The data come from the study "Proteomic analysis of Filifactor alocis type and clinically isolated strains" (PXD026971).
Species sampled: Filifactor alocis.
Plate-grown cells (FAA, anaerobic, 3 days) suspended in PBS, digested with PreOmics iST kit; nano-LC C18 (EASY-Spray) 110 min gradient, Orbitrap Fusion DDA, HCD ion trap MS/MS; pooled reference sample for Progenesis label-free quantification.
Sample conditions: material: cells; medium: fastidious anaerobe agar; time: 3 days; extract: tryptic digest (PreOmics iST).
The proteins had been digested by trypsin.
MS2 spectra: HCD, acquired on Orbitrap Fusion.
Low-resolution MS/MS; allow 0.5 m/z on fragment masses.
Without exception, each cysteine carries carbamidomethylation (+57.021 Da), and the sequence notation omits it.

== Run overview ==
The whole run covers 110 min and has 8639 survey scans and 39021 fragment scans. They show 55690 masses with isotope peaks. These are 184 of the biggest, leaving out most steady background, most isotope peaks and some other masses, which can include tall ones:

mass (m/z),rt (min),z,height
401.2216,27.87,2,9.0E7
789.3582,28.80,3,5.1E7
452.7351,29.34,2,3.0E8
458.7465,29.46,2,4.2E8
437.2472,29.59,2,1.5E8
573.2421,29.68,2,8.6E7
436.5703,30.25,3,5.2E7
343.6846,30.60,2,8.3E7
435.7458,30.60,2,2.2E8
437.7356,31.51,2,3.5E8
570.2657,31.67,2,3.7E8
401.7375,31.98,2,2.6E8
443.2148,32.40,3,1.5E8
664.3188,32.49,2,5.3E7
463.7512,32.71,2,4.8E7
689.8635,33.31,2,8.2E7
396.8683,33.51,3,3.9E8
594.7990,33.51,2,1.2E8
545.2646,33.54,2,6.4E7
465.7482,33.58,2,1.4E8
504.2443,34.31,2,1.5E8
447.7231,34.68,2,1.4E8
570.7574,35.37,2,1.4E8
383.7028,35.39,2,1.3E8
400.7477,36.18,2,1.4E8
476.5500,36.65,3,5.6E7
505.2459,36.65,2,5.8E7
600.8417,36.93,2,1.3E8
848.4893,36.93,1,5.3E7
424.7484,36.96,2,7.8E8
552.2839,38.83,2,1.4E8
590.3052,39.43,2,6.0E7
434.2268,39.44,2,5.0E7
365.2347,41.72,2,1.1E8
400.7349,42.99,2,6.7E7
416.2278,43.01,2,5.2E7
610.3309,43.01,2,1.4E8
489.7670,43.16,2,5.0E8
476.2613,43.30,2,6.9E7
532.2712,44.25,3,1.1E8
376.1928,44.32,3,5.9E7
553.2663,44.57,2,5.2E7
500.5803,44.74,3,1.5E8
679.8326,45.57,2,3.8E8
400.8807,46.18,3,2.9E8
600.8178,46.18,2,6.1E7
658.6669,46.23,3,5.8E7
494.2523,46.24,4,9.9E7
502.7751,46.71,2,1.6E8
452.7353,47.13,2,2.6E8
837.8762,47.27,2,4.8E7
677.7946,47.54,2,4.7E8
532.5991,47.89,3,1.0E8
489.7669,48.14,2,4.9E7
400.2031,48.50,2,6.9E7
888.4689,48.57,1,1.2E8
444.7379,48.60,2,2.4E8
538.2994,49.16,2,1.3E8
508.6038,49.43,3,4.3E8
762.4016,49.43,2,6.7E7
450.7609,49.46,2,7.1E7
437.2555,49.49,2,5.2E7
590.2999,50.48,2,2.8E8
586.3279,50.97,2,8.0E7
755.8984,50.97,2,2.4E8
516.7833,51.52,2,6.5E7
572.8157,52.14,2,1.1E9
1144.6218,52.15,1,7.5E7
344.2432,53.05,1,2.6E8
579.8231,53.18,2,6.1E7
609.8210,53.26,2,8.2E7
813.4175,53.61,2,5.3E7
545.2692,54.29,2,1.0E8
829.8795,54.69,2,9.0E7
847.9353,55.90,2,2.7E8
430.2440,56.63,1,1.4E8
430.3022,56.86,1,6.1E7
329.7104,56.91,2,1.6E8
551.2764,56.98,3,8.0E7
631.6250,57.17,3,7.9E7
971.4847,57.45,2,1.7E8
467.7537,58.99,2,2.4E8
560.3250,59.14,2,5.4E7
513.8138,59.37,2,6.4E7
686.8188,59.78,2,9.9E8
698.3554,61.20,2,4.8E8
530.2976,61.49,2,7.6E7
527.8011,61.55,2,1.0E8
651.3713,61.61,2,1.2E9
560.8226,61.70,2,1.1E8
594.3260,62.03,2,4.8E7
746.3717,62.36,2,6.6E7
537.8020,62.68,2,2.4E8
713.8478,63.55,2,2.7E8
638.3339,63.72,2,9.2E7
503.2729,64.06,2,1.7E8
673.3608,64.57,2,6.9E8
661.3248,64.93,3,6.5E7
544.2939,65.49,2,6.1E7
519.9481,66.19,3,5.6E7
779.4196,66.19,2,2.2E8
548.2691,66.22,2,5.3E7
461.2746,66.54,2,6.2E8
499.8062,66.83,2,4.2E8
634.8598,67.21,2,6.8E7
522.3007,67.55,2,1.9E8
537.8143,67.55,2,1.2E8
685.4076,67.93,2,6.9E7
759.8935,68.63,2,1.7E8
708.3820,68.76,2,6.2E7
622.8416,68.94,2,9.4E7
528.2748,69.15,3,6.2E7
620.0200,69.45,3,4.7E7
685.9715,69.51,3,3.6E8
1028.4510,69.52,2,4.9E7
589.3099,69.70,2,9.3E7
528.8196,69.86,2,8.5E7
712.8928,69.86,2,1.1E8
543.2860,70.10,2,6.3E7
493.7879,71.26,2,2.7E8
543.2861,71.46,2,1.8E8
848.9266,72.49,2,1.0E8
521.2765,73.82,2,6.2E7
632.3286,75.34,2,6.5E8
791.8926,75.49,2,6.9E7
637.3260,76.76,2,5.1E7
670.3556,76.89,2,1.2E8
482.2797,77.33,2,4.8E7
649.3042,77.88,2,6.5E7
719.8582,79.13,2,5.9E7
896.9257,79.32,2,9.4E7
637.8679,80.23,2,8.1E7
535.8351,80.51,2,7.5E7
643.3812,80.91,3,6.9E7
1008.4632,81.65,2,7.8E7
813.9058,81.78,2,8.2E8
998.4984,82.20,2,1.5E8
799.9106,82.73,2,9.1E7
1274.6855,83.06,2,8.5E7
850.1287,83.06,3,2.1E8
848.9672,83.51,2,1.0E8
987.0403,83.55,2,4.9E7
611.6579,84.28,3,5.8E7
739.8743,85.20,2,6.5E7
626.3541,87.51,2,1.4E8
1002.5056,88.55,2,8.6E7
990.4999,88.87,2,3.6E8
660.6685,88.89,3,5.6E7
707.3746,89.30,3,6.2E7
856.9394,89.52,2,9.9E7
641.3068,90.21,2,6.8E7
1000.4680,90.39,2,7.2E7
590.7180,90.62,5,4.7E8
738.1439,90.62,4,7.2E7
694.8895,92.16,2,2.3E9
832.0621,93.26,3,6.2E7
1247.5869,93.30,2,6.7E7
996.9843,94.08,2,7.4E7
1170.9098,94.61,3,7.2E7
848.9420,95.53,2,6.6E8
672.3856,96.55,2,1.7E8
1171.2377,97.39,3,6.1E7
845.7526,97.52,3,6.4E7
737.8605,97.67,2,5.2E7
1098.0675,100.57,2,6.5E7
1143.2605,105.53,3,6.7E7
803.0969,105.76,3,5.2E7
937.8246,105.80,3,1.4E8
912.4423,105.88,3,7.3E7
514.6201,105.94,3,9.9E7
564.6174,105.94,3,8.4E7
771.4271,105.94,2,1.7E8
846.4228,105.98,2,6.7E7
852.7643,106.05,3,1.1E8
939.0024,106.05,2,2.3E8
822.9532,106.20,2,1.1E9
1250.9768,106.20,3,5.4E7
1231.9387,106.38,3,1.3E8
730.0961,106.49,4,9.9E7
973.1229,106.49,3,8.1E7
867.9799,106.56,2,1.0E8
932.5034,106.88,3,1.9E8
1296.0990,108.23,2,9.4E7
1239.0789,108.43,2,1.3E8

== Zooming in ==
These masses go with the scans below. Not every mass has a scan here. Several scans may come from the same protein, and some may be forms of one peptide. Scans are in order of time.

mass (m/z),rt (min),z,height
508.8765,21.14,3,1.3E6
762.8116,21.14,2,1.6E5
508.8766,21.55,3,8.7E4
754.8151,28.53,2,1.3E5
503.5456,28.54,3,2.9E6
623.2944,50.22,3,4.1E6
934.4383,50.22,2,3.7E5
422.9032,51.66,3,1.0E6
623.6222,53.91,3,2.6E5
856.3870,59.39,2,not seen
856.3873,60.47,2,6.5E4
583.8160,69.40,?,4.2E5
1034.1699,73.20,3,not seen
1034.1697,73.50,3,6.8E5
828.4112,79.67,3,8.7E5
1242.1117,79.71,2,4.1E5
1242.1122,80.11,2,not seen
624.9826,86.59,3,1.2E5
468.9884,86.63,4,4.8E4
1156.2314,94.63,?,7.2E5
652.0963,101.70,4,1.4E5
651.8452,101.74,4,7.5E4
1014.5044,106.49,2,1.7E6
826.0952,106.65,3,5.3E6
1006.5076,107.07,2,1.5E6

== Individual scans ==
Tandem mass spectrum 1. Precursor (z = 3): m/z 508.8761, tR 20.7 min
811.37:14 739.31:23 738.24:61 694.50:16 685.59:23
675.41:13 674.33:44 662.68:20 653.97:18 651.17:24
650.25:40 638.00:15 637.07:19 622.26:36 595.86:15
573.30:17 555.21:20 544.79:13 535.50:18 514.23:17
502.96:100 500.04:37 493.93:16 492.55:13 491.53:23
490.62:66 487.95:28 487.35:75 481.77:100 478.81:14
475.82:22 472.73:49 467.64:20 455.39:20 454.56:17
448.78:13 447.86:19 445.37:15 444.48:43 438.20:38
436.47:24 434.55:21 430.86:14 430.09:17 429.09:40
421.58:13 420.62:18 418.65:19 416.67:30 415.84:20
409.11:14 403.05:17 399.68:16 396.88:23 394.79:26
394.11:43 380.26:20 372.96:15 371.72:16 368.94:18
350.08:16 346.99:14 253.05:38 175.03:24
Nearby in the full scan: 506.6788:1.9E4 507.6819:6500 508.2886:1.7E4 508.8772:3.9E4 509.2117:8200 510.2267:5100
Peak assignments: {"y1 +R": 175.03, "y6": 738.24, "y7²⁺ +H": 438.20, "y9²⁺ +AY": 555.21, "y11²⁺ +DY": 694.50, "b2 +HD": 253.05, "b5 +YAY": 650.25, "b6²⁺ +H": 394.11, "b7²⁺ +T": 444.48, "b9²⁺ +EA": 544.79, "parent-H2O³⁺": 502.96, "y6 isotope": 739.31}
Best hit: HDYAYHTEAM(+15.99)DR
Probability correct: 0.99
Source protein: Iron-only hydrogenase maturation rSAM protein HydG (hydG, D6GSQ0)

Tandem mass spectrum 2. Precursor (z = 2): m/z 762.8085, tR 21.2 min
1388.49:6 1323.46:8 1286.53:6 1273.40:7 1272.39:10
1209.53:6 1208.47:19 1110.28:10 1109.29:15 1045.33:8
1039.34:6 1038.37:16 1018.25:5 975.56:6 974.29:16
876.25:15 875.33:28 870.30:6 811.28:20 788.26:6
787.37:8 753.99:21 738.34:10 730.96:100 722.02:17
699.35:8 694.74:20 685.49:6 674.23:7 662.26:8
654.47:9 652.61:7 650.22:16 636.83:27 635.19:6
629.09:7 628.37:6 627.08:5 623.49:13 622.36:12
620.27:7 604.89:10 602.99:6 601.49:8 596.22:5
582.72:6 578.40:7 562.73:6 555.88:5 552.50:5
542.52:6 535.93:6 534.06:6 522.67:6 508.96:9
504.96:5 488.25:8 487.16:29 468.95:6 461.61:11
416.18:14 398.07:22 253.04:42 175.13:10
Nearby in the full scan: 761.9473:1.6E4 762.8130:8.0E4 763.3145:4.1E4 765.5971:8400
Same neutral mass as scan 1, in a different charge state and at about the same time. The peaks in common include that scan's b2, b5, y1, y6 and y11²⁺.
Peak assignments: {"y1 +R": 175.13, "y6": 738.34, "y7 +H": 875.33, "y8 +Y": 1038.37, "y9 +A": 1109.29, "y10 +Y": 1272.39, "y10²⁺": 636.83, "y11²⁺ +D": 694.74, "b2 +HD": 253.04, "b3 +Y": 416.18, "b4 +A": 487.16, "b5 +Y": 650.22, "b6 +H": 787.37, "y5-NH3": 620.27, "b3-H2O": 398.07, "b4-H2O": 468.95, "b7-H2O": 870.30, "a5": 622.36, "parent-H2O²⁺": 753.99, "b4 isotope": 488.25, "y7 isotope": 876.25, "y8 isotope": 1039.34, "y9 isotope": 1110.28, "y10 isotope": 1273.40}
Best hit: HDYAYHTEAM(+15.99)DR
Probability correct: 0.90
Source protein: Iron-only hydrogenase maturation rSAM protein HydG (hydG, D6GSQ0)

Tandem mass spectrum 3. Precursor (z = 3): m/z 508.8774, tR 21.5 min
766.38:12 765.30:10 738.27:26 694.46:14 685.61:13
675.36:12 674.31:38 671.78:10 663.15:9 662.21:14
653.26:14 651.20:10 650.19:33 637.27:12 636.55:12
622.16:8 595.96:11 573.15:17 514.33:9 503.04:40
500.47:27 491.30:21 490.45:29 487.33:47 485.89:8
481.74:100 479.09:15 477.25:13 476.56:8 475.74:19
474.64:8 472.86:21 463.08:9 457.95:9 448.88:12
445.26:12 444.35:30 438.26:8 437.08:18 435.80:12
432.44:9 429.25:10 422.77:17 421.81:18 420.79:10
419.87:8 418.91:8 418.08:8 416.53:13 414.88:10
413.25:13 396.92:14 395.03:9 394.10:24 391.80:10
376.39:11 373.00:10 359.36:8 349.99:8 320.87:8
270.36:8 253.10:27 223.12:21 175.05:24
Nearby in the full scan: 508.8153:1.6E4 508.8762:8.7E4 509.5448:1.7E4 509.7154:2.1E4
The same precursor as scan 1. Shared peaks include that scan's b2, b5, b6²⁺, b7²⁺, y1, y6 and y11²⁺.
Peak assignments: {"y1 +R": 175.05, "y3 +M(+15.99)D": 437.08, "y5 +EA": 637.27, "y6 +T": 738.27, "y11²⁺": 694.46, "b2 +HD": 253.10, "b4 +YA": 487.33, "b5 +Y": 650.19, "b6²⁺ +H": 394.10, "b7²⁺ +T": 444.35, "a5": 622.16, "parent-H2O³⁺": 503.04, "b5 isotope": 651.20}
Best hit: HDYAYHTEAM(+15.99)DR
Probability correct: 0.99
Source protein: Iron-only hydrogenase maturation rSAM protein HydG (hydG, D6GSQ0)

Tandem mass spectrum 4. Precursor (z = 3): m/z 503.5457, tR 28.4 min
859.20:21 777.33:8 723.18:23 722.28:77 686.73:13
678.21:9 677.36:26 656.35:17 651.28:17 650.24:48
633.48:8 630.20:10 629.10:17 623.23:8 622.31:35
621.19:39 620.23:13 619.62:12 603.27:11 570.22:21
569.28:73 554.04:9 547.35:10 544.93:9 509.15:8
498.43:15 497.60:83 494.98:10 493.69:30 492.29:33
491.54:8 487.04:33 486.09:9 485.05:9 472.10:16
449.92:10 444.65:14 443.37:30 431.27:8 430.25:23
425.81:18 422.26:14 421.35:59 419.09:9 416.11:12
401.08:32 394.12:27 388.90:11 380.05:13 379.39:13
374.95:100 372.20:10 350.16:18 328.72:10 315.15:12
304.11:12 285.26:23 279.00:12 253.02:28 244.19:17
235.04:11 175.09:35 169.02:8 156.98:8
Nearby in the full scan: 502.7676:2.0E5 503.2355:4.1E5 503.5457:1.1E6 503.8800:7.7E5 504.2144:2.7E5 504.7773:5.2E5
Relative to scan 2, this peptide measures about 15.99 Da lighter. The peaks in common include that scan's b2, b3, b4, b5 and y1. Shifted by that mass, divided by the ion's charge: scan 2's y6 to 722.28, y11²⁺ to 686.73.
Peak assignments: {"y1 +R": 175.09, "y4 +AMD": 492.29, "y5 +E": 621.19, "y6 +T": 722.28, "y7²⁺ +H": 430.25, "y9²⁺ +AY": 547.35, "y11²⁺ +DY": 686.73, "b2 +HD": 253.02, "b3 +Y": 416.11, "b4 +A": 487.04, "b4²⁺": 244.19, "b5 +Y": 650.24, "b6²⁺ +H": 394.12, "b7²⁺ +T": 444.65, "b8²⁺ +E": 509.15, "b9²⁺ +A": 544.93, "y5-H2O": 603.27, "b2-H2O": 235.04, "y3 or y7-H2O²⁺": 421.35, "parent-H2O³⁺": 497.60, "b5 isotope": 651.28, "y6 isotope": 723.18}
Best hit: HDYAYHTEAMDR
Probability correct: 0.99
Source protein: Iron-only hydrogenase maturation rSAM protein HydG (hydG, D6GSQ0)

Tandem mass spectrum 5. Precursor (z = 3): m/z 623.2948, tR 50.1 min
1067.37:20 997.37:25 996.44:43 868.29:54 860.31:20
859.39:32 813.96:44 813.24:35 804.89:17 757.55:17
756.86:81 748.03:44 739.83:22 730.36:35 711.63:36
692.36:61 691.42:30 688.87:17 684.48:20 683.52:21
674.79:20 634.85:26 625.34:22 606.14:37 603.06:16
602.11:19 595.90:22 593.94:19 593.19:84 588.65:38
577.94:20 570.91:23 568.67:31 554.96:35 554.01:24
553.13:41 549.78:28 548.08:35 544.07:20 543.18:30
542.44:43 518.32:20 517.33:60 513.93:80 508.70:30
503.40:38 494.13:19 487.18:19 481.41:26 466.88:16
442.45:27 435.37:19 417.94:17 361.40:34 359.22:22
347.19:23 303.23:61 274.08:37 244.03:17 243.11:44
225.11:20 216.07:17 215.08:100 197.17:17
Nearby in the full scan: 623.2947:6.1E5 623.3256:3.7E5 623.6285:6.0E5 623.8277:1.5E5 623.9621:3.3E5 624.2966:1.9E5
Peak assignments: {"y2 +KR": 303.23, "y5 +TSD": 606.14, "y7 +FD": 868.29, "y8 +Q": 996.44, "y9 +A": 1067.37, "y10²⁺ +S": 577.94, "y11²⁺ +N": 634.85, "y12²⁺ +D": 692.36, "y13²⁺ +E": 756.86, "y14²⁺ +L": 813.24, "b2 +EL": 243.11, "b2-H2O": 225.11, "a2": 215.08, "y8 isotope": 997.37}
Best hit: ELLEDNSAQFDTSDKR
Probability correct: 0.99
Source protein: Iron-only hydrogenase maturation rSAM protein HydG (hydG, D6GSQ0)

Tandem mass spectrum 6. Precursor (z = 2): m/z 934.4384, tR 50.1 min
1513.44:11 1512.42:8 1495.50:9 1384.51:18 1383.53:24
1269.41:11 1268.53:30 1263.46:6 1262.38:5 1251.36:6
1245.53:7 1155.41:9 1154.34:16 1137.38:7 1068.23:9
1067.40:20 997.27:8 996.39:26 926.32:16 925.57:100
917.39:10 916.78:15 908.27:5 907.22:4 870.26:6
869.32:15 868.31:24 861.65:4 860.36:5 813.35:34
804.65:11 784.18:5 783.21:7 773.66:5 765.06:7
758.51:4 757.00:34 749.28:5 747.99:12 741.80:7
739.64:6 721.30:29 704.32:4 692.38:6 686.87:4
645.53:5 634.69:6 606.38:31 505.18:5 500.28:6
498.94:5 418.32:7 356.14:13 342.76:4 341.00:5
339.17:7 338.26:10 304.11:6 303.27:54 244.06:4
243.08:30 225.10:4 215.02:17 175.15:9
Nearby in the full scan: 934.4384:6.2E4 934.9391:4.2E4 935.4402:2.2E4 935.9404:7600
Same neutral mass as scan 5, in a different charge state and at about the same time. Recurring here: that scan's y5, y7, y8, y9, y11²⁺, y12²⁺, y13²⁺ and y14²⁺.
Peak assignments: {"y1 +R": 175.15, "y2 +K": 303.27, "y3 +D": 418.32, "y4 +S": 505.18, "y5 +T": 606.38, "y6 +D": 721.30, "y7 +F": 868.31, "y8 +Q": 996.39, "y9 +A": 1067.40, "y10 +S": 1154.34, "y11 +N": 1268.53, "y11²⁺": 634.69, "y12 +D": 1383.53, "y12²⁺": 692.38, "y13²⁺ +E": 757.00, "y14²⁺ +L": 813.35, "b2 +EL": 243.08, "b3 +L": 356.14, "b11": 1262.38, "y6-NH3": 704.32, "y10-NH3": 1137.38, "y13-NH3": 1495.50, "y13-H2O²⁺": 747.99, "b2-H2O": 225.10, "b3-H2O": 338.26, "b7-H2O": 783.21, "b11-NH3": 1245.53, "a2": 215.02, "parent-H2O²⁺": 925.57, "y7 isotope": 869.32, "y8 isotope": 997.27, "y9 isotope": 1068.23, "y10 isotope": 1155.41, "y11 isotope": 1269.41, "y12 isotope": 1384.51}
Best hit: ELLEDNSAQFDTSDKR
Probability correct: 0.99
Source protein: Iron-only hydrogenase maturation rSAM protein HydG (hydG, D6GSQ0)

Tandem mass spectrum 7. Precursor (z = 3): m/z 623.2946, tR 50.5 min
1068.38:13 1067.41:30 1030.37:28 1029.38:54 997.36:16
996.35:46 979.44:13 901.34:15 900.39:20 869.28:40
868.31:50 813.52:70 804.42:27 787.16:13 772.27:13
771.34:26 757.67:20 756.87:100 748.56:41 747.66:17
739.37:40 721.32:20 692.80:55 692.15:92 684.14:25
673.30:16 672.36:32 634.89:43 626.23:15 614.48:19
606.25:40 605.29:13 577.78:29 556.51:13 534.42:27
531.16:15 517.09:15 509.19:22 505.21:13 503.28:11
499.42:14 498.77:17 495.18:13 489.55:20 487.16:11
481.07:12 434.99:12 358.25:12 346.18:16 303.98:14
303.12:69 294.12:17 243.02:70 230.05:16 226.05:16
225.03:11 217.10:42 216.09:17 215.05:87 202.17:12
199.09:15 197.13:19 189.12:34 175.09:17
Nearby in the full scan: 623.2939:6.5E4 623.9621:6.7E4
Same neutral mass as scan 6, at another charge and at about the same time. The peaks in common include that scan's y6, y7, y8, y9, y11²⁺, y12²⁺, y13²⁺ and y14²⁺.
Peak assignments: {"y1 +R": 175.09, "y2 +K": 303.12, "y4 +SD": 505.21, "y5 +T": 606.25, "y6 +D": 721.32, "y7 +F": 868.31, "y8 +Q": 996.35, "y8²⁺": 498.77, "y9 +A": 1067.41, "y9²⁺": 534.42, "y10²⁺ +S": 577.78, "y11²⁺ +N": 634.89, "y12²⁺ +D": 692.15, "y13²⁺ +E": 756.87, "y14²⁺ +L": 813.52, "b2 +EL": 243.02, "y4-H2O": 487.16, "b2-H2O": 225.03, "a2": 215.05, "y8 isotope": 997.36, "y9 isotope": 1068.38}
Best hit: ELLEDNSAQFDTSDKR
Probability correct: 0.99
Source protein: Iron-only hydrogenase maturation rSAM protein HydG (hydG, D6GSQ0)

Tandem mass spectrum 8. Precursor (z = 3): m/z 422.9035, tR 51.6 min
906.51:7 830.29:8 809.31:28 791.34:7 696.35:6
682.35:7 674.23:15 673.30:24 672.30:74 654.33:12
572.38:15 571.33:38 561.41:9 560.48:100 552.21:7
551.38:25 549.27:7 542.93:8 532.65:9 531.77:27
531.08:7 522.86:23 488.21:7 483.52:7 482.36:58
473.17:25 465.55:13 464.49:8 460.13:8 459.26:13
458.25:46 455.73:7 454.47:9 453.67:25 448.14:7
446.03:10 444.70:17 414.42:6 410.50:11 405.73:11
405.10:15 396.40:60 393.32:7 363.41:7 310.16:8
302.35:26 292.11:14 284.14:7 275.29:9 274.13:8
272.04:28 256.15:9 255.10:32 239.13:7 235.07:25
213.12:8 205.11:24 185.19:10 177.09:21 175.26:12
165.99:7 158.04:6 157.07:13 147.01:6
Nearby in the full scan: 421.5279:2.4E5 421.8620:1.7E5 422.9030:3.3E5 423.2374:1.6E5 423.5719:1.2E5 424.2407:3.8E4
Peak assignments: {"y1 +R": 175.26, "y2 +P": 272.04, "y4 +SV": 458.25, "y5 +I": 571.33, "y6 +T": 672.30, "y8 +PH": 906.51, "y8²⁺": 453.67, "y9²⁺ +G": 482.36, "y10²⁺ +V": 531.77, "y11²⁺ +G": 560.48, "b2 +FG": 205.11, "b7": 696.35, "y1-H2O": 157.07, "y2-NH3": 255.10, "a2": 177.09, "b8-H2O²⁺ or y7-H2O²⁺": 396.40, "y7²⁺ or b8²⁺": 405.10, "y7 or b8": 809.31, "y4 isotope": 459.26, "y5 isotope": 572.38, "y6 isotope": 673.30}
Best hit: FGVGPHTISVPR
Probability correct: 0.99
Source protein: Iron-only hydrogenase maturation rSAM protein HydG (hydG, D6GSQ0)

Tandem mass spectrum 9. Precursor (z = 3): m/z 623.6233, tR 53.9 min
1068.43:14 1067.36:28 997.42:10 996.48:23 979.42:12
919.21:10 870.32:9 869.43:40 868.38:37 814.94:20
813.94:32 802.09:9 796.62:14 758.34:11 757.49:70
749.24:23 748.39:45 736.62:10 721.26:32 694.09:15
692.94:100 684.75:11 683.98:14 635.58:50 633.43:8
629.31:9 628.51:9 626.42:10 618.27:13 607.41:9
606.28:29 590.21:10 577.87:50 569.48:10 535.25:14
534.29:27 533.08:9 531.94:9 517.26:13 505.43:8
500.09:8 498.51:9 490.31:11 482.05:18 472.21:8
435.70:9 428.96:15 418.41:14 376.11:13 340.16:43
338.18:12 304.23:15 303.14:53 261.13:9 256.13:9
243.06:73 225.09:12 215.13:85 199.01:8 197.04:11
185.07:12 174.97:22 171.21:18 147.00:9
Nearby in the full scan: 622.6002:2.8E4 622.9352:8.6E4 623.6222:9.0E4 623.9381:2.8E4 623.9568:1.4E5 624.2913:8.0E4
Compared with scan 5, the neutral mass is about 0.99 Da heavier. The peaks in common include that scan's b2, y2, y5, y7, y8, y9 and y10²⁺.
Peak assignments: {"y1 +R": 174.97, "y2 +K": 303.14, "y5 +TSD": 606.28, "y6 +D": 721.26, "y7 +F": 868.38, "y8 +Q": 996.48, "y9 +A": 1067.36, "y9²⁺": 534.29, "y10²⁺ +S": 577.87, "y11²⁺ +N(+0.98)": 635.58, "y12²⁺ +D": 692.94, "y13²⁺ +E": 757.49, "y14²⁺ +L": 813.94, "b2 +EL": 243.06, "y8-NH3": 979.42, "y13-H2O²⁺": 748.39, "b2-H2O": 225.09, "b3-H2O": 338.18, "a2": 215.13, "y5 isotope": 607.41, "y8 isotope": 997.42, "y9 isotope": 1068.43}
Best hit: ELLEDN(+0.98)SAQFDTSDKR
Probability correct: 0.95
Source protein: Iron-only hydrogenase maturation rSAM protein HydG (hydG, D6GSQ0)

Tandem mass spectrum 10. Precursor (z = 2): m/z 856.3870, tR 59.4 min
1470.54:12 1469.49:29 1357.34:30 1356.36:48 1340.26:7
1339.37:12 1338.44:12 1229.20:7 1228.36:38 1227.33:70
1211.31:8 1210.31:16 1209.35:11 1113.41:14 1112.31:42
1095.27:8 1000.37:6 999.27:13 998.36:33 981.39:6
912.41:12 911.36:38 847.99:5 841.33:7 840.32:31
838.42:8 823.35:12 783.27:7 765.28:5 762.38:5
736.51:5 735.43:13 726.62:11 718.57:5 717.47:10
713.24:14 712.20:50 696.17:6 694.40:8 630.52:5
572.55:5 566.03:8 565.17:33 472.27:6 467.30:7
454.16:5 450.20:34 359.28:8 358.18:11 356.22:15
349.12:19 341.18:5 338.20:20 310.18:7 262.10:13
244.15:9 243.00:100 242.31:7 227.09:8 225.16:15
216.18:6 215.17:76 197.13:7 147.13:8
Compared with scan 7, this peptide measures about 156.10 Da lighter. The peaks in common include that scan's b2. Moved by the same mass: scan 7's y2 to 147.13 (y1 here), y4 to 349.12 (y3 here), y5 to 450.20 (y4 here), y6 to 565.17 (y5 here), y7 to 712.20 (y6 here).
Peak assignments: {"y1 +K": 147.13, "y2 +D": 262.10, "y3 +S": 349.12, "y4 +T": 450.20, "y5 +D": 565.17, "y6 +F": 712.20, "y7 +Q": 840.32, "y8 +A": 911.36, "y9 +S": 998.36, "y10 +N": 1112.31, "y11 +D": 1227.33, "y12 +E": 1356.36, "y13 +L": 1469.49, "y13²⁺": 735.43, "b2 +EL": 243.00, "b3 +L": 356.22, "b9": 1000.37, "y7-NH3": 823.35, "y9-NH3": 981.39, "y11-H2O": 1209.35, "y11-NH3": 1210.31, "y12-H2O": 1338.44, "b2-H2O": 225.16, "b3-H2O": 338.20, "b4-H2O": 467.30, "b6-H2O": 696.17, "b7-H2O": 783.27, "a2": 215.17, "y5 isotope": 566.03, "y6 isotope": 713.24, "y7 isotope": 841.33, "y8 isotope": 912.41, "y9 isotope": 999.27, "y10 isotope": 1113.41, "y11-NH3 isotope": 1211.31, "y11 isotope": 1228.36, "y12-H2O isotope": 1339.37, "y12 isotope": 1357.34, "y13 isotope": 1470.54}
Best hit: ELLEDNSAQFDTSDK
Probability correct: 0.99
Source protein: Iron-only hydrogenase maturation rSAM protein HydG (hydG, D6GSQ0)

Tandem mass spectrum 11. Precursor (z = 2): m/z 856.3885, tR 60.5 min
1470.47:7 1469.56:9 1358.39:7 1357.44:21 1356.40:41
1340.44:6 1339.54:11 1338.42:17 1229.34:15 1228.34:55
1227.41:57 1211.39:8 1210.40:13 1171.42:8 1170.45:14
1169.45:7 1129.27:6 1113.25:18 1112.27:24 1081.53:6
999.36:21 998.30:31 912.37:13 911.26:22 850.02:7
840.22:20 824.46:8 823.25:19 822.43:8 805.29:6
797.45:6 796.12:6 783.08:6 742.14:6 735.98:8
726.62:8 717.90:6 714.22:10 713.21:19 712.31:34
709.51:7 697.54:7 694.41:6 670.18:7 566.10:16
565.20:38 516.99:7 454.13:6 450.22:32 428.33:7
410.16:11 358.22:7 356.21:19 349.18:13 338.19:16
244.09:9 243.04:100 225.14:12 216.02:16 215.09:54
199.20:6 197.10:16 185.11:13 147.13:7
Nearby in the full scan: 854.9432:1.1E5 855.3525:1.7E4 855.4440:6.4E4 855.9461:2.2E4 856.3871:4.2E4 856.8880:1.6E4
Same precursor as scan 10. Recurring here: scan 10's y6, y7, y8, y9, y10, y11, y12 and y13.
Peak assignments: {"y1 +K": 147.13, "y3 +SD": 349.18, "y4 +T": 450.22, "y5 +D": 565.20, "y6 +F": 712.31, "y7 +Q": 840.22, "y8 +A": 911.26, "y9 +S": 998.30, "y10 +N": 1112.27, "y11 +D": 1227.41, "y12 +E": 1356.40, "y13 +L": 1469.56, "b2 +EL": 243.04, "b3 +L": 356.21, "y7-H2O": 822.43, "y7-NH3": 823.25, "y11-NH3": 1210.40, "y12-H2O": 1338.42, "b2-H2O": 225.14, "b3-H2O": 338.19, "b10-H2O": 1129.27, "a2": 215.09, "y5 isotope": 566.10, "y6 isotope": 713.21, "y8 isotope": 912.37, "y9 isotope": 999.36, "y10 isotope": 1113.25, "y11-NH3 isotope": 1211.39, "y11 isotope": 1228.34, "y12-H2O isotope": 1339.54, "y12 isotope": 1357.44, "y13 isotope": 1470.47}
Best hit: ELLEDNSAQFDTSDK
Probability correct: 0.99
Source protein: Iron-only hydrogenase maturation rSAM protein HydG (hydG, D6GSQ0)

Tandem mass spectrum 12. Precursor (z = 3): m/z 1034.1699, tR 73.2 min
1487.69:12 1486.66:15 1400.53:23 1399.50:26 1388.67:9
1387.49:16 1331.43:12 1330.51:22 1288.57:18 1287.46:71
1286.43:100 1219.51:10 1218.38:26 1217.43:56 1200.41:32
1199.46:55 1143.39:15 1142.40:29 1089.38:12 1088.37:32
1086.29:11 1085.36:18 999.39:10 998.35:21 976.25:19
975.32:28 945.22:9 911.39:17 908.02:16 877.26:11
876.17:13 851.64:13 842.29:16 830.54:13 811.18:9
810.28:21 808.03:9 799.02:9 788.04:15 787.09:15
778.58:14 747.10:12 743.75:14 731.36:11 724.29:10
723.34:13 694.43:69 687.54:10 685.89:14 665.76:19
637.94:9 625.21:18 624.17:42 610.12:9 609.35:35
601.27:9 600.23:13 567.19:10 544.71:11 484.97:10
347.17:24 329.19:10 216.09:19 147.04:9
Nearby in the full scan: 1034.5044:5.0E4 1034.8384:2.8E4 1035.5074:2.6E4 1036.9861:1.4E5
Peak assignments: {"y1 +K": 147.04, "y3 +AE": 347.17, "y5 +GY": 567.19, "y6 +G": 624.17, "y7 +V": 723.34, "y8 +S": 810.28, "y9 +T": 911.39, "y10 +S": 998.35, "y11 +S": 1085.36, "y12 +G": 1142.40, "y13 +G": 1199.46, "y14 +S": 1286.43, "y15 +I": 1399.50, "y17²⁺ +SQ": 808.03, "b7": 747.10, "b8 +E": 876.17, "b9 +V": 975.32, "b10 +L": 1088.37, "b10²⁺": 544.71, "b11 +E": 1217.43, "b11²⁺": 609.35, "b12 +I": 1330.51, "b12²⁺": 665.76, "b13 +G": 1387.49, "b13²⁺": 694.43, "b14 +V": 1486.66, "b14²⁺": 743.75, "b16²⁺ +SQ": 851.64, "b17²⁺ +I": 908.02, "b16-H2O²⁺": 842.29, "y6 isotope": 625.21, "y8 isotope": 811.18, "b9 isotope": 976.25, "y10 isotope": 999.39, "y11 isotope": 1086.29, "b10 isotope": 1089.38, "y12 isotope": 1143.39, "y13 isotope": 1200.41, "b11 isotope": 1218.38, "y14 isotope": 1287.46, "b12 isotope": 1331.43, "b13 isotope": 1388.67, "y15 isotope": 1400.53, "b14 isotope": 1487.69}
Best hit: ESASSREEVLEIGVSQISGGSSTSVGGYAEK
Probability correct: 0.99
Source protein: Iron-only hydrogenase maturation rSAM protein HydG (hydG, D6GSQ0)

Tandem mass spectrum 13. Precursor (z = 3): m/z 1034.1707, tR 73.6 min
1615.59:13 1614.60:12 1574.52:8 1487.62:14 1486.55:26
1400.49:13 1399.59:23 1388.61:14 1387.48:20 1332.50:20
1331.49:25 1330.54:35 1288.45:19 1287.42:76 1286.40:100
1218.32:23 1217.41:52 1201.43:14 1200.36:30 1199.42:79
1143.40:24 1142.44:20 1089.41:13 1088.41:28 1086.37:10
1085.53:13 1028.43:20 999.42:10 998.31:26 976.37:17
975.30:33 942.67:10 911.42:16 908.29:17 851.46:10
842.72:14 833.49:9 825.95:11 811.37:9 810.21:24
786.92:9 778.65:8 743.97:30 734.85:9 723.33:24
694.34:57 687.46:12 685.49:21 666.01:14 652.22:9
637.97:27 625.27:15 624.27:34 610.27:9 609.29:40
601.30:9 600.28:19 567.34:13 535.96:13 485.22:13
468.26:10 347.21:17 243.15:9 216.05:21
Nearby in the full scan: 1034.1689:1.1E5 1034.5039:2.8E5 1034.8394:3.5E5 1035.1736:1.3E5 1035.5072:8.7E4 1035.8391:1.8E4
The same precursor as scan 12 and at about the same time. The peaks in common include that scan's y8, y9, y10, y11, y12, y13, y14 and y15.
Peak assignments: {"y3 +AEK": 347.21, "y6 +GGY": 624.27, "y7 +V": 723.33, "y8 +S": 810.21, "y9 +T": 911.42, "y10 +S": 998.31, "y11 +S": 1085.53, "y12 +G": 1142.44, "y13 +G": 1199.42, "y14 +S": 1286.40, "y15 +I": 1399.59, "y17 +SQ": 1614.60, "b9": 975.30, "b10 +L": 1088.41, "b11 +E": 1217.41, "b11²⁺": 609.29, "b12 +I": 1330.54, "b13 +G": 1387.48, "b13²⁺": 694.34, "b14²⁺ +V": 743.97, "b16²⁺ +SQ": 851.46, "b17²⁺ +I": 908.29, "b14 or y30²⁺": 1486.55, "parent-H2O³⁺": 1028.43, "y6 isotope": 625.27, "y8 isotope": 811.37, "b9 isotope": 976.37, "y10 isotope": 999.42, "y11 isotope": 1086.37, "b10 isotope": 1089.41, "y13 isotope": 1200.36, "b11 isotope": 1218.32, "y14 isotope": 1287.42, "b12 isotope": 1331.49, "b13 isotope": 1388.61, "y15 isotope": 1400.49, "y17 isotope": 1615.59}
Best hit: ESASSREEVLEIGVSQISGGSSTSVGGYAEK
Probability correct: 0.99
Source protein: Iron-only hydrogenase maturation rSAM protein HydG (hydG, D6GSQ0)

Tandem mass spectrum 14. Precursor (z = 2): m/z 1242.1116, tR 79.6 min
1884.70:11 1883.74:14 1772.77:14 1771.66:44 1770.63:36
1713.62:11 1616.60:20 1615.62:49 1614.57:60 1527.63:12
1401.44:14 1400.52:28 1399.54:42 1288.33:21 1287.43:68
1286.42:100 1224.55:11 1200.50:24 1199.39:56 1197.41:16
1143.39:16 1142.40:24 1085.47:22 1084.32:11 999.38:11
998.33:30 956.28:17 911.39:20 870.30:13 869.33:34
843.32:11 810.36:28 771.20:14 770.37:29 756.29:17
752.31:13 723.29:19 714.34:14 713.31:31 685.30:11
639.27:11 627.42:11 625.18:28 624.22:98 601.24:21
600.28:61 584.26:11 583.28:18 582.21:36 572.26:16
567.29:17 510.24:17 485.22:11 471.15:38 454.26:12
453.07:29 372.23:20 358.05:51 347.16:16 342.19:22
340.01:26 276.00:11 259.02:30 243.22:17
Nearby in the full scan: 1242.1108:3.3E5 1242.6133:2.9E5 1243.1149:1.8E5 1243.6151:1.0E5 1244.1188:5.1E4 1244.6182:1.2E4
Relative to scan 12, this peptide measures about 617.28 Da lighter. The peaks in common include that scan's y8, y9, y10, y11, y12, y13, y14 and y15. Moved by the same mass: that scan's b8 to 259.02 (b2 here), b9 to 358.05 (b3 here), b10 to 471.15 (b4 here), b12 to 713.31 (b6 here), b13 to 770.37 (b7 here).
Peak assignments: {"y2 +EK": 276.00, "y3 +A": 347.16, "y4 +Y": 510.24, "y5 +G": 567.29, "y6 +G": 624.22, "y7 +V": 723.29, "y8 +S": 810.36, "y9 +T": 911.39, "y10 +S": 998.33, "y11 +S": 1085.47, "y12 +G": 1142.40, "y13 +G": 1199.39, "y14 +S": 1286.42, "y15 +I": 1399.54, "y16 +Q": 1527.63, "y17 +S": 1614.57, "y18 +V": 1713.62, "y19 +G": 1770.63, "y20 +I": 1883.74, "b2 +EE": 259.02, "b3 +V": 358.05, "b4 +L": 471.15, "b6 +EI": 713.31, "b7 +G": 770.37, "b8 +V": 869.33, "b9 +S": 956.28, "b10 +Q": 1084.32, "b11 +I": 1197.41, "b3-H2O": 340.01, "b4-H2O": 453.07, "b5-H2O": 582.21, "b7-H2O": 752.31, "a6": 685.30, "a5 or y12²⁺": 572.26, "y13²⁺ or b5": 600.28, "b4-H2O isotope": 454.26, "b5-H2O isotope": 583.28, "y6 isotope": 625.18, "b6 isotope": 714.34, "b7 isotope": 771.20, "b8 isotope": 870.30, "y10 isotope": 999.38, "y12 isotope": 1143.39, "y13 isotope": 1200.50, "y14 isotope": 1287.43, "y15 isotope": 1400.52, "y17 isotope": 1615.62, "y19 isotope": 1771.66, "y20 isotope": 1884.70}
Best hit: EEVLEIGVSQISGGSSTSVGGYAEK
Probability correct: 0.99
Source protein: Iron-only hydrogenase maturation rSAM protein HydG (hydG, D6GSQ0)

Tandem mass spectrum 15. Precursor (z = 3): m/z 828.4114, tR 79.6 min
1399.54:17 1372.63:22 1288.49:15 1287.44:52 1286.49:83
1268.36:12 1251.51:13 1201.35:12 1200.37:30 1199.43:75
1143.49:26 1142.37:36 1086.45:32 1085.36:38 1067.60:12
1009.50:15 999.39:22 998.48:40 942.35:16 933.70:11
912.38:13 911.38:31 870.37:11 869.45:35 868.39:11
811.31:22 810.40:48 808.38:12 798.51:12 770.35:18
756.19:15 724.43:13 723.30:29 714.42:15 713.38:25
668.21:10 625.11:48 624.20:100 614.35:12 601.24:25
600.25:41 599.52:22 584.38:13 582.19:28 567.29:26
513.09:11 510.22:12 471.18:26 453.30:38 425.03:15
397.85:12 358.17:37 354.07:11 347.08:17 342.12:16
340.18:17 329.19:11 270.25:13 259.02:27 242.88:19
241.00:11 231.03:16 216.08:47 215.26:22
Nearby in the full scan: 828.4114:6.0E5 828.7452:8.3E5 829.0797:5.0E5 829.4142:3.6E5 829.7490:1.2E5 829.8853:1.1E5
Same neutral mass as scan 14, in a different charge state and at about the same time. Recurring here: that scan's y8, y9, y10, y11, y12, y13, y14 and y15.
Peak assignments: {"y3 +AEK": 347.08, "y4 +Y": 510.22, "y5 +G": 567.29, "y6 +G": 624.20, "y7 +V": 723.30, "y8 +S": 810.40, "y9 +T": 911.38, "y10 +S": 998.48, "y11 +S": 1085.36, "y12 +G": 1142.37, "y13 +G": 1199.43, "y14 +S": 1286.49, "y15 +I": 1399.54, "y17²⁺ +SQ": 808.38, "y20²⁺ +IGV": 942.35, "b2 +EE": 259.02, "b3 +V": 358.17, "b4 +L": 471.18, "b6 +EI": 713.38, "b7 +G": 770.35, "b8 +V": 869.45, "y3-H2O": 329.19, "b2-H2O": 241.00, "b3-H2O": 340.18, "b5-H2O": 582.19, "a2": 231.03, "b5 or y13²⁺": 600.25, "y6 isotope": 625.11, "b6 isotope": 714.42, "y7 isotope": 724.43, "y8 isotope": 811.31, "b8 isotope": 870.37, "y9 isotope": 912.38, "y10 isotope": 999.39, "y11 isotope": 1086.45, "y12 isotope": 1143.49, "y13 isotope": 1200.37, "y14 isotope": 1287.44}
Best hit: EEVLEIGVSQISGGSSTSVGGYAEK
Probability correct: 0.99
Source protein: Iron-only hydrogenase maturation rSAM protein HydG (hydG, D6GSQ0)

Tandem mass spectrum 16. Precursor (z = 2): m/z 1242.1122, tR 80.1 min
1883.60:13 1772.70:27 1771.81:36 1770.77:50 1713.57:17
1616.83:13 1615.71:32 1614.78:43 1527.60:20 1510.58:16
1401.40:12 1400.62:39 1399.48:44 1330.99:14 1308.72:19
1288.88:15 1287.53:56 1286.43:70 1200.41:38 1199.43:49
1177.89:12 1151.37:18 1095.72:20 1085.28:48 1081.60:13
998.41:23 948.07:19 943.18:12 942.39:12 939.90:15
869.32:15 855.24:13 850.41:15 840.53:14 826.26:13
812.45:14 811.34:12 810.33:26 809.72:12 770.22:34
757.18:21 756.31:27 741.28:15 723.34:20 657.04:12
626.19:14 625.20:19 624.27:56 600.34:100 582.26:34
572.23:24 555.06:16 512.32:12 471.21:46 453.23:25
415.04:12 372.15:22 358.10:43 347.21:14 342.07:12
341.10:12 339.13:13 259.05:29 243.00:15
The same precursor as scan 14. Recurring here: that scan's y11, y13, y14, y15, y16, y17, y18 and y19.
Peak assignments: {"y3 +AEK": 347.21, "y6 +GGY": 624.27, "y7 +V": 723.34, "y8 +S": 810.33, "y10 +ST": 998.41, "y11 +S": 1085.28, "y13 +GG": 1199.43, "y14 +S": 1286.43, "y15 +I": 1399.48, "y16 +Q": 1527.60, "y17 +S": 1614.78, "y18 +V": 1713.57, "y19 +G": 1770.77, "y20²⁺ +I": 942.39, "y24²⁺": 1177.89, "b2 +EE": 259.05, "b3 +V": 358.10, "b4 +L": 471.21, "b7 +EIG": 770.22, "b8 +V": 869.32, "y16-NH3": 1510.58, "b4-H2O": 453.23, "b5-H2O": 582.26, "a5": 572.23, "b5 or y13²⁺": 600.34, "y6 isotope": 625.20, "y8 isotope": 811.34, "y13 isotope": 1200.41, "y14 isotope": 1287.53, "y15 isotope": 1400.62, "y17 isotope": 1615.71, "y19 isotope": 1771.81}
Best hit: EEVLEIGVSQISGGSSTSVGGYAEK
Probability correct: 0.99
Source protein: Iron-only hydrogenase maturation rSAM protein HydG (hydG, D6GSQ0)

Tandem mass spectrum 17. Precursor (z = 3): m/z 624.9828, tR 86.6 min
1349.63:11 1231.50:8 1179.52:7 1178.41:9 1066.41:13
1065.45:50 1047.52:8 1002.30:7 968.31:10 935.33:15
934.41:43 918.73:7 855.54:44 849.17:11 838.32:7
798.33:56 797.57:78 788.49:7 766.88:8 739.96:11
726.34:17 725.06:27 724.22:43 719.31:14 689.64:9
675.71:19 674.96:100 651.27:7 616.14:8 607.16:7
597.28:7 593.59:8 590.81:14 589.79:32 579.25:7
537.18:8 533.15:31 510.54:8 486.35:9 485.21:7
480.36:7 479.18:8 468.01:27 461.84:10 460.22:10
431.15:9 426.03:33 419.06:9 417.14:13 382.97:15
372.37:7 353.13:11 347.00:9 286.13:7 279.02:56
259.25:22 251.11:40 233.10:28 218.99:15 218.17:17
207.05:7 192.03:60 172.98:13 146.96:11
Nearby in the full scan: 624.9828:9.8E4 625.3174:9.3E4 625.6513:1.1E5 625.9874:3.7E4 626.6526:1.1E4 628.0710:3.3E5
Peak assignments: {"y1 +K": 146.96, "y2 +A": 218.17, "y3 +E": 347.00, "y4 +L": 460.22, "y5 +H": 597.28, "y6 +E": 726.34, "y8 +HA": 934.41, "y8²⁺": 468.01, "y9 +M": 1065.45, "y9²⁺": 533.15, "y10 +I": 1178.41, "y10²⁺": 589.79, "y11³⁺ +L": 431.15, "y12²⁺ +G": 674.96, "y13²⁺ +V": 724.22, "y15²⁺ +DF": 855.54, "b2 +YD": 279.02, "b3 +F": 426.03, "y5-H2O": 579.25, "y9-H2O": 1047.52, "a2": 251.11, "y14²⁺ or y7": 797.57, "y8 isotope": 935.33, "y9 isotope": 1066.41, "y10 isotope": 1179.52}
Best hit: YDFVGLIMHAEHLEAK
Probability correct: 0.99
Source protein: Iron-only hydrogenase maturation rSAM protein HydG (hydG, D6GSQ0)

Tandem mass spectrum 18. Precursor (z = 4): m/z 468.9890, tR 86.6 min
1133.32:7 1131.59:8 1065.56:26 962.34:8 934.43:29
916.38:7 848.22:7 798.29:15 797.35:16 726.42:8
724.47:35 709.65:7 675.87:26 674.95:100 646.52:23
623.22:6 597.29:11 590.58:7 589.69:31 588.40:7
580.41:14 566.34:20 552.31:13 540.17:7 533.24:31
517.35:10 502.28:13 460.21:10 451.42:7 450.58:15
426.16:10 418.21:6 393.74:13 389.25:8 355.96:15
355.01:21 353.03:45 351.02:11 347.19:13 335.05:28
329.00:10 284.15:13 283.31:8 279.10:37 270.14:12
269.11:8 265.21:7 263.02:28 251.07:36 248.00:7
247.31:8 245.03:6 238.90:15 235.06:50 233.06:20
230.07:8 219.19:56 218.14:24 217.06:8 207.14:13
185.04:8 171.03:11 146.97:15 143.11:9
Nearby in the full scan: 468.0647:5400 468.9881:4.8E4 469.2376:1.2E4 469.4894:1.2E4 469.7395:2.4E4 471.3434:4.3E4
Same neutral mass as scan 17, in a different charge state and at about the same time. Shared peaks include scan 17's y5, y6, y8, y9, y9²⁺, y10²⁺, y12²⁺ and y13²⁺.
Peak assignments: {"y1 +K": 146.97, "y2 +A": 218.14, "y3 +E": 347.19, "y4 +L": 460.21, "y5 +H": 597.29, "y6 +E": 726.42, "y7 +A": 797.35, "y8 +H": 934.43, "y9 +M": 1065.56, "y9²⁺": 533.24, "y10²⁺ +I": 589.69, "y10³⁺": 393.74, "y11²⁺ +L": 646.52, "y12²⁺ +G": 674.95, "y13²⁺ +V": 724.47, "b2 +YD": 279.10, "b3 +F": 426.16, "y8-H2O": 916.38, "a2": 251.07}
Best hit: YDFVGLIMHAEHLEAK
Probability correct: 0.99
Source protein: Iron-only hydrogenase maturation rSAM protein HydG (hydG, D6GSQ0)

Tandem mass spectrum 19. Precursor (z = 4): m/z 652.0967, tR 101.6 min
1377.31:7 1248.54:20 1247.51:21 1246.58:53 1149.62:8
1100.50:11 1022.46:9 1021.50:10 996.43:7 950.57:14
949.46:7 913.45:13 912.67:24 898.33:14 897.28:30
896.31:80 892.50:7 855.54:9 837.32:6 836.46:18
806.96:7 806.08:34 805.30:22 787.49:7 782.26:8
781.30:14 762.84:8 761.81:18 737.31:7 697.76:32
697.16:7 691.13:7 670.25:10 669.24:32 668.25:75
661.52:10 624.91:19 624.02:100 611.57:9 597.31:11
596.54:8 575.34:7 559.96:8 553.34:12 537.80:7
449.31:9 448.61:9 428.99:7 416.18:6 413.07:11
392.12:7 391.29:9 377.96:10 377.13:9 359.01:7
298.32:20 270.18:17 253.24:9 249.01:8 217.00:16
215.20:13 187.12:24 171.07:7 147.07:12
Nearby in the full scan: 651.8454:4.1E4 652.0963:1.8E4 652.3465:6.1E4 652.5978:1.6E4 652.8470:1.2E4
Peak assignments: {"y1 +K": 147.07, "y6": 737.31, "y7 +V": 836.46, "y8 +I": 949.46, "y10 +EA": 1149.62, "y10²⁺": 575.34, "y11 +P": 1246.58, "y11²⁺": 624.02, "y11³⁺": 416.18, "y12²⁺ +F": 697.76, "y13²⁺ +E": 761.81, "y14²⁺ +S": 805.30, "y16²⁺ +DV": 912.67, "b2 +IR": 270.18, "b5 +PAD": 553.34, "b6 +D": 668.25, "b7 +I": 781.30, "b7²⁺": 391.29, "b8 +D": 896.31, "b8²⁺": 448.61, "b11-H2O²⁺": 597.31, "b6 isotope": 669.24, "b7 isotope": 782.26, "y7 isotope": 837.32, "b8 isotope": 897.28, "y11 isotope": 1247.51}
Best hit: IRPADDIDVSEFPEAIVDSLFKK via the M+1 peak
Probability correct: 0.99
Source protein: Iron-only hydrogenase maturation rSAM protein HydG (hydG, D6GSQ0)

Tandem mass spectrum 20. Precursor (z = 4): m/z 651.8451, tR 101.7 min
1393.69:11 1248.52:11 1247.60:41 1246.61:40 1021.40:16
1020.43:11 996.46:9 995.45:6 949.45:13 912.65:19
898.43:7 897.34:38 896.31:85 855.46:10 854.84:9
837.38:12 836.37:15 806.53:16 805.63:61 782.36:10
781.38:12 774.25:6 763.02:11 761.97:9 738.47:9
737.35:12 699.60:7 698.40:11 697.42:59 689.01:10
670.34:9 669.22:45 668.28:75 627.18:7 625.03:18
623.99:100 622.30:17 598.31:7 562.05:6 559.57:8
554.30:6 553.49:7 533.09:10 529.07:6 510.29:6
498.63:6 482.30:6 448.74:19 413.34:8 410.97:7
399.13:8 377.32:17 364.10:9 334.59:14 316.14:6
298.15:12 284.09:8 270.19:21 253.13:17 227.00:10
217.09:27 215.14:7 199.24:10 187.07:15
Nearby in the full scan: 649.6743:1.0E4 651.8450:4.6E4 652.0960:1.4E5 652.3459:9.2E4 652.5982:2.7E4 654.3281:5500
Peak assignments: {"y5": 622.30, "y6 +D": 737.35, "y7 +V": 836.37, "y8 +I": 949.45, "y9 +A": 1020.43, "y11 +PE": 1246.61, "y11²⁺": 623.99, "y12 +F": 1393.69, "y12²⁺": 697.42, "y13²⁺ +E": 761.97, "y14²⁺ +S": 805.63, "y15²⁺ +V": 855.46, "y16²⁺ +D": 912.65, "b2 +IR": 270.19, "b6": 668.28, "b6²⁺": 334.59, "b7 +I": 781.38, "b8 +D": 896.31, "b8²⁺": 448.74, "b9 +V": 995.45, "b9²⁺": 498.63, "b2-NH3": 253.13, "b8 isotope": 897.34}
Best hit: IRPADDIDVSEFPEAIVDSLFKK
Probability correct: 0.99
Source protein: Iron-only hydrogenase maturation rSAM protein HydG (hydG, D6GSQ0)

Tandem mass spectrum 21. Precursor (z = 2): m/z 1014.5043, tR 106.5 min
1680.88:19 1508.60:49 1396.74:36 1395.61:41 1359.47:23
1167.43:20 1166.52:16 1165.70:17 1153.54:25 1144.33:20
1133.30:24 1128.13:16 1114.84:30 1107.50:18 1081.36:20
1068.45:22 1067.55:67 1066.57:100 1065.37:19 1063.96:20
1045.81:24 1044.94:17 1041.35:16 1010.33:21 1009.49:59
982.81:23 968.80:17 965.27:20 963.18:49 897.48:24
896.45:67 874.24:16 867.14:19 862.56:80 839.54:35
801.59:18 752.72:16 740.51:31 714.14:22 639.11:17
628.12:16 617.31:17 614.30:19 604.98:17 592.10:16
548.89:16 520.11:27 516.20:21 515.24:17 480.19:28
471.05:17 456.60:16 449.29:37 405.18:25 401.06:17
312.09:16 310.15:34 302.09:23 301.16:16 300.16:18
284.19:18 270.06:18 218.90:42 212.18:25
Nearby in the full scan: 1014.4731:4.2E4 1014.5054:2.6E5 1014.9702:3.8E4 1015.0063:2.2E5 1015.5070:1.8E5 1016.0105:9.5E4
Peak assignments: {"y2 +YK": 310.15, "y4 +GL": 480.19, "y6 +LF": 740.51, "y7 +V": 839.54, "y8 +G": 896.45, "y9 +I": 1009.49, "y10 +G": 1066.57, "y11 +V": 1165.70, "y13 +DD": 1395.61, "y14 +I": 1508.60, "y16 +GD": 1680.88, "b2 +AM(+15.99)": 218.90, "b5 +EGD": 520.11, "b4 or y3-H2O": 405.18, "y8 isotope": 897.48, "y9 isotope": 1010.33, "y10 isotope": 1067.55, "y13 isotope": 1396.74}
Best hit: AM(+15.99)EGDIDDVGIGVLFGLYK
Probability correct: 0.99
Source protein: Iron-only hydrogenase maturation rSAM protein HydG (hydG, D6GSQ0)

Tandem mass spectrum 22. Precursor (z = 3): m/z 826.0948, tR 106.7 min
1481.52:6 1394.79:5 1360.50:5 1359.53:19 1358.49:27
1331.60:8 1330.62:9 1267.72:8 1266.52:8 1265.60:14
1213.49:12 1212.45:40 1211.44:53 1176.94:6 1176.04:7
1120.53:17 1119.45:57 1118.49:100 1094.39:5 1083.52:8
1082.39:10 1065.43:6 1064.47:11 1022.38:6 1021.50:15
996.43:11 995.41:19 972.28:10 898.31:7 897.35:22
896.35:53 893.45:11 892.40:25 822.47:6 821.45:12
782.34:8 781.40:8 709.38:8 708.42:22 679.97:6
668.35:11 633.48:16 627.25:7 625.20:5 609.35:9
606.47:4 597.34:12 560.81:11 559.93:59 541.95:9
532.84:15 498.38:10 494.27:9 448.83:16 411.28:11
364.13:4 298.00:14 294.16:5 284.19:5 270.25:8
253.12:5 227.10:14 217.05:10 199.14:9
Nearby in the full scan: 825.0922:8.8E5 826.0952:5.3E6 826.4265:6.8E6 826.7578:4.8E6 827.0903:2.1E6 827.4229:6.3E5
Relative to scan 20, the neutral mass is about 128.09 Da lighter. Shared peaks include that scan's b2, b6, b7, b8, b8²⁺, b9 and b9²⁺. Moved by the same mass: scan 20's y5 to 494.27 (y4 here), y6 to 609.35 (y5 here), y7 to 708.42 (y6 here), y8 to 821.45 (y7 here), y9 to 892.40 (y8 here).
Peak assignments: {"y2 +FK": 294.16, "y4 +SL": 494.27, "y5 +D": 609.35, "y6 +V": 708.42, "y7 +I": 821.45, "y7²⁺": 411.28, "y8 +A": 892.40, "y9 +E": 1021.50, "y10 +P": 1118.49, "y10²⁺": 559.93, "y11 +F": 1265.60, "y11²⁺": 633.48, "y12 +E": 1394.79, "y13 +S": 1481.52, "b2 +IR": 270.25, "b6": 668.35, "b7 +I": 781.40, "b8 +D": 896.35, "b8²⁺": 448.83, "b9 +V": 995.41, "b9²⁺": 498.38, "b10 +S": 1082.39, "b10²⁺": 541.95, "b11 +E": 1211.44, "b11²⁺": 606.47, "b12 +F": 1358.49, "b12²⁺": 679.97, "b2-NH3": 253.12, "b10-H2O": 1064.47, "b11-H2O²⁺": 597.34, "y6 isotope": 709.38, "y7 isotope": 822.47, "y8 isotope": 893.45, "b8 isotope": 897.35, "b9 isotope": 996.43, "y9 isotope": 1022.38, "b10 isotope": 1083.52, "y10 isotope": 1119.45, "b11 isotope": 1212.45, "y11 isotope": 1266.52, "b12 isotope": 1359.53}
Best hit: IRPADDIDVSEFPEAIVDSLFK
Probability correct: 0.99
Source protein: Iron-only hydrogenase maturation rSAM protein HydG (hydG, D6GSQ0)

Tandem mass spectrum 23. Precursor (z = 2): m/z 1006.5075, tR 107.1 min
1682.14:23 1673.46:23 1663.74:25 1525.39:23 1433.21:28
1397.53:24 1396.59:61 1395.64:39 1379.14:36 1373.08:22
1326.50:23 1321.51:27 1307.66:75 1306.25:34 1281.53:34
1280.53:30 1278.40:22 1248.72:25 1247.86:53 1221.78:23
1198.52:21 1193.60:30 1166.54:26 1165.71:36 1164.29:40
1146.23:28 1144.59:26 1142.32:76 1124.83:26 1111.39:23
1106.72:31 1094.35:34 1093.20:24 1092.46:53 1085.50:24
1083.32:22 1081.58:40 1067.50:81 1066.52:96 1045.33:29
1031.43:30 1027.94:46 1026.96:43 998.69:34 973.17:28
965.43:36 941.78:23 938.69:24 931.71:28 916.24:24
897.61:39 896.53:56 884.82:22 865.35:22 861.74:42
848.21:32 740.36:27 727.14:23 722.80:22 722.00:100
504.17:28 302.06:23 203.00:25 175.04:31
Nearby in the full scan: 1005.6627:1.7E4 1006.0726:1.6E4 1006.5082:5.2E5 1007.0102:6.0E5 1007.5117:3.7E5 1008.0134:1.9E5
Against scan 21, this peptide measures about 15.99 Da lighter. Recurring here: scan 21's y6, y8, y10, y11 and y13. Moved by the same mass: scan 21's b2 to 203.00, b5 to 504.17.
Peak assignments: {"y6": 740.36, "y8 +GV": 896.53, "y10 +GI": 1066.52, "y11 +V": 1165.71, "y12 +D": 1280.53, "y13 +D": 1395.64, "b2 +AM": 203.00, "b5 +EGD": 504.17, "y16-NH3": 1663.74, "a2": 175.04, "y8 isotope": 897.61, "y10 isotope": 1067.50, "y11 isotope": 1166.54}
Best hit: AMEGDIDDVGIGVLFGLYK
Probability correct: 0.90
Source protein: Iron-only hydrogenase maturation rSAM protein HydG (hydG, D6GSQ0)

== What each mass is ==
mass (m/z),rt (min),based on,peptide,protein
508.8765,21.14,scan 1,HDYAYHTEAM(+15.99)DR,hydG
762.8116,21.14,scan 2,HDYAYHTEAM(+15.99)DR,hydG
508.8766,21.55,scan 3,HDYAYHTEAM(+15.99)DR,hydG
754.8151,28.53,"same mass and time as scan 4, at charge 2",HDYAYHTEAMDR,hydG
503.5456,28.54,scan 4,HDYAYHTEAMDR,hydG
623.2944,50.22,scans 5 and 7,ELLEDNSAQFDTSDKR,hydG
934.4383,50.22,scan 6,ELLEDNSAQFDTSDKR,hydG
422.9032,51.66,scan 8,FGVGPHTISVPR,hydG
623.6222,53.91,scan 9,ELLEDN(+0.98)SAQFDTSDKR,hydG
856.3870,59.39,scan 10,ELLEDNSAQFDTSDK,hydG
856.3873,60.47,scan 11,ELLEDNSAQFDTSDK,hydG
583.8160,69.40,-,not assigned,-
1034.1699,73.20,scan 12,ESASSREEVLEIGVSQISGGSSTSVGGYAEK,hydG
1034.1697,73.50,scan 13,ESASSREEVLEIGVSQISGGSSTSVGGYAEK,hydG
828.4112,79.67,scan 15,EEVLEIGVSQISGGSSTSVGGYAEK,hydG
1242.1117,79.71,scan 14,EEVLEIGVSQISGGSSTSVGGYAEK,hydG
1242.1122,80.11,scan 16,EEVLEIGVSQISGGSSTSVGGYAEK,hydG
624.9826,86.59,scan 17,YDFVGLIMHAEHLEAK,hydG
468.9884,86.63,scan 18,YDFVGLIMHAEHLEAK,hydG
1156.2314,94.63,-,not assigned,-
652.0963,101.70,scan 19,IRPADDIDVSEFPEAIVDSLFKK via the M+1 peak,hydG
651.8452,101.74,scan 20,IRPADDIDVSEFPEAIVDSLFKK,hydG
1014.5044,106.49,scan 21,AM(+15.99)EGDIDDVGIGVLFGLYK,hydG
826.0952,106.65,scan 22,IRPADDIDVSEFPEAIVDSLFK,hydG
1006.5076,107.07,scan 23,AMEGDIDDVGIGVLFGLYK,hydG

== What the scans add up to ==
- Scans 1, 2, 3, 4, 5, 6, 7, 8, 9, 10, 11, 12, 13, 14, 15, 16, 17, 18, 19, 20, 21, 22 and 23: 10 peptides of Iron-only hydrogenase maturation rSAM protein HydG (hydG, D6GSQ0). These scans cover residues 220-250, 253-303 and 323-369 of its 474 residues.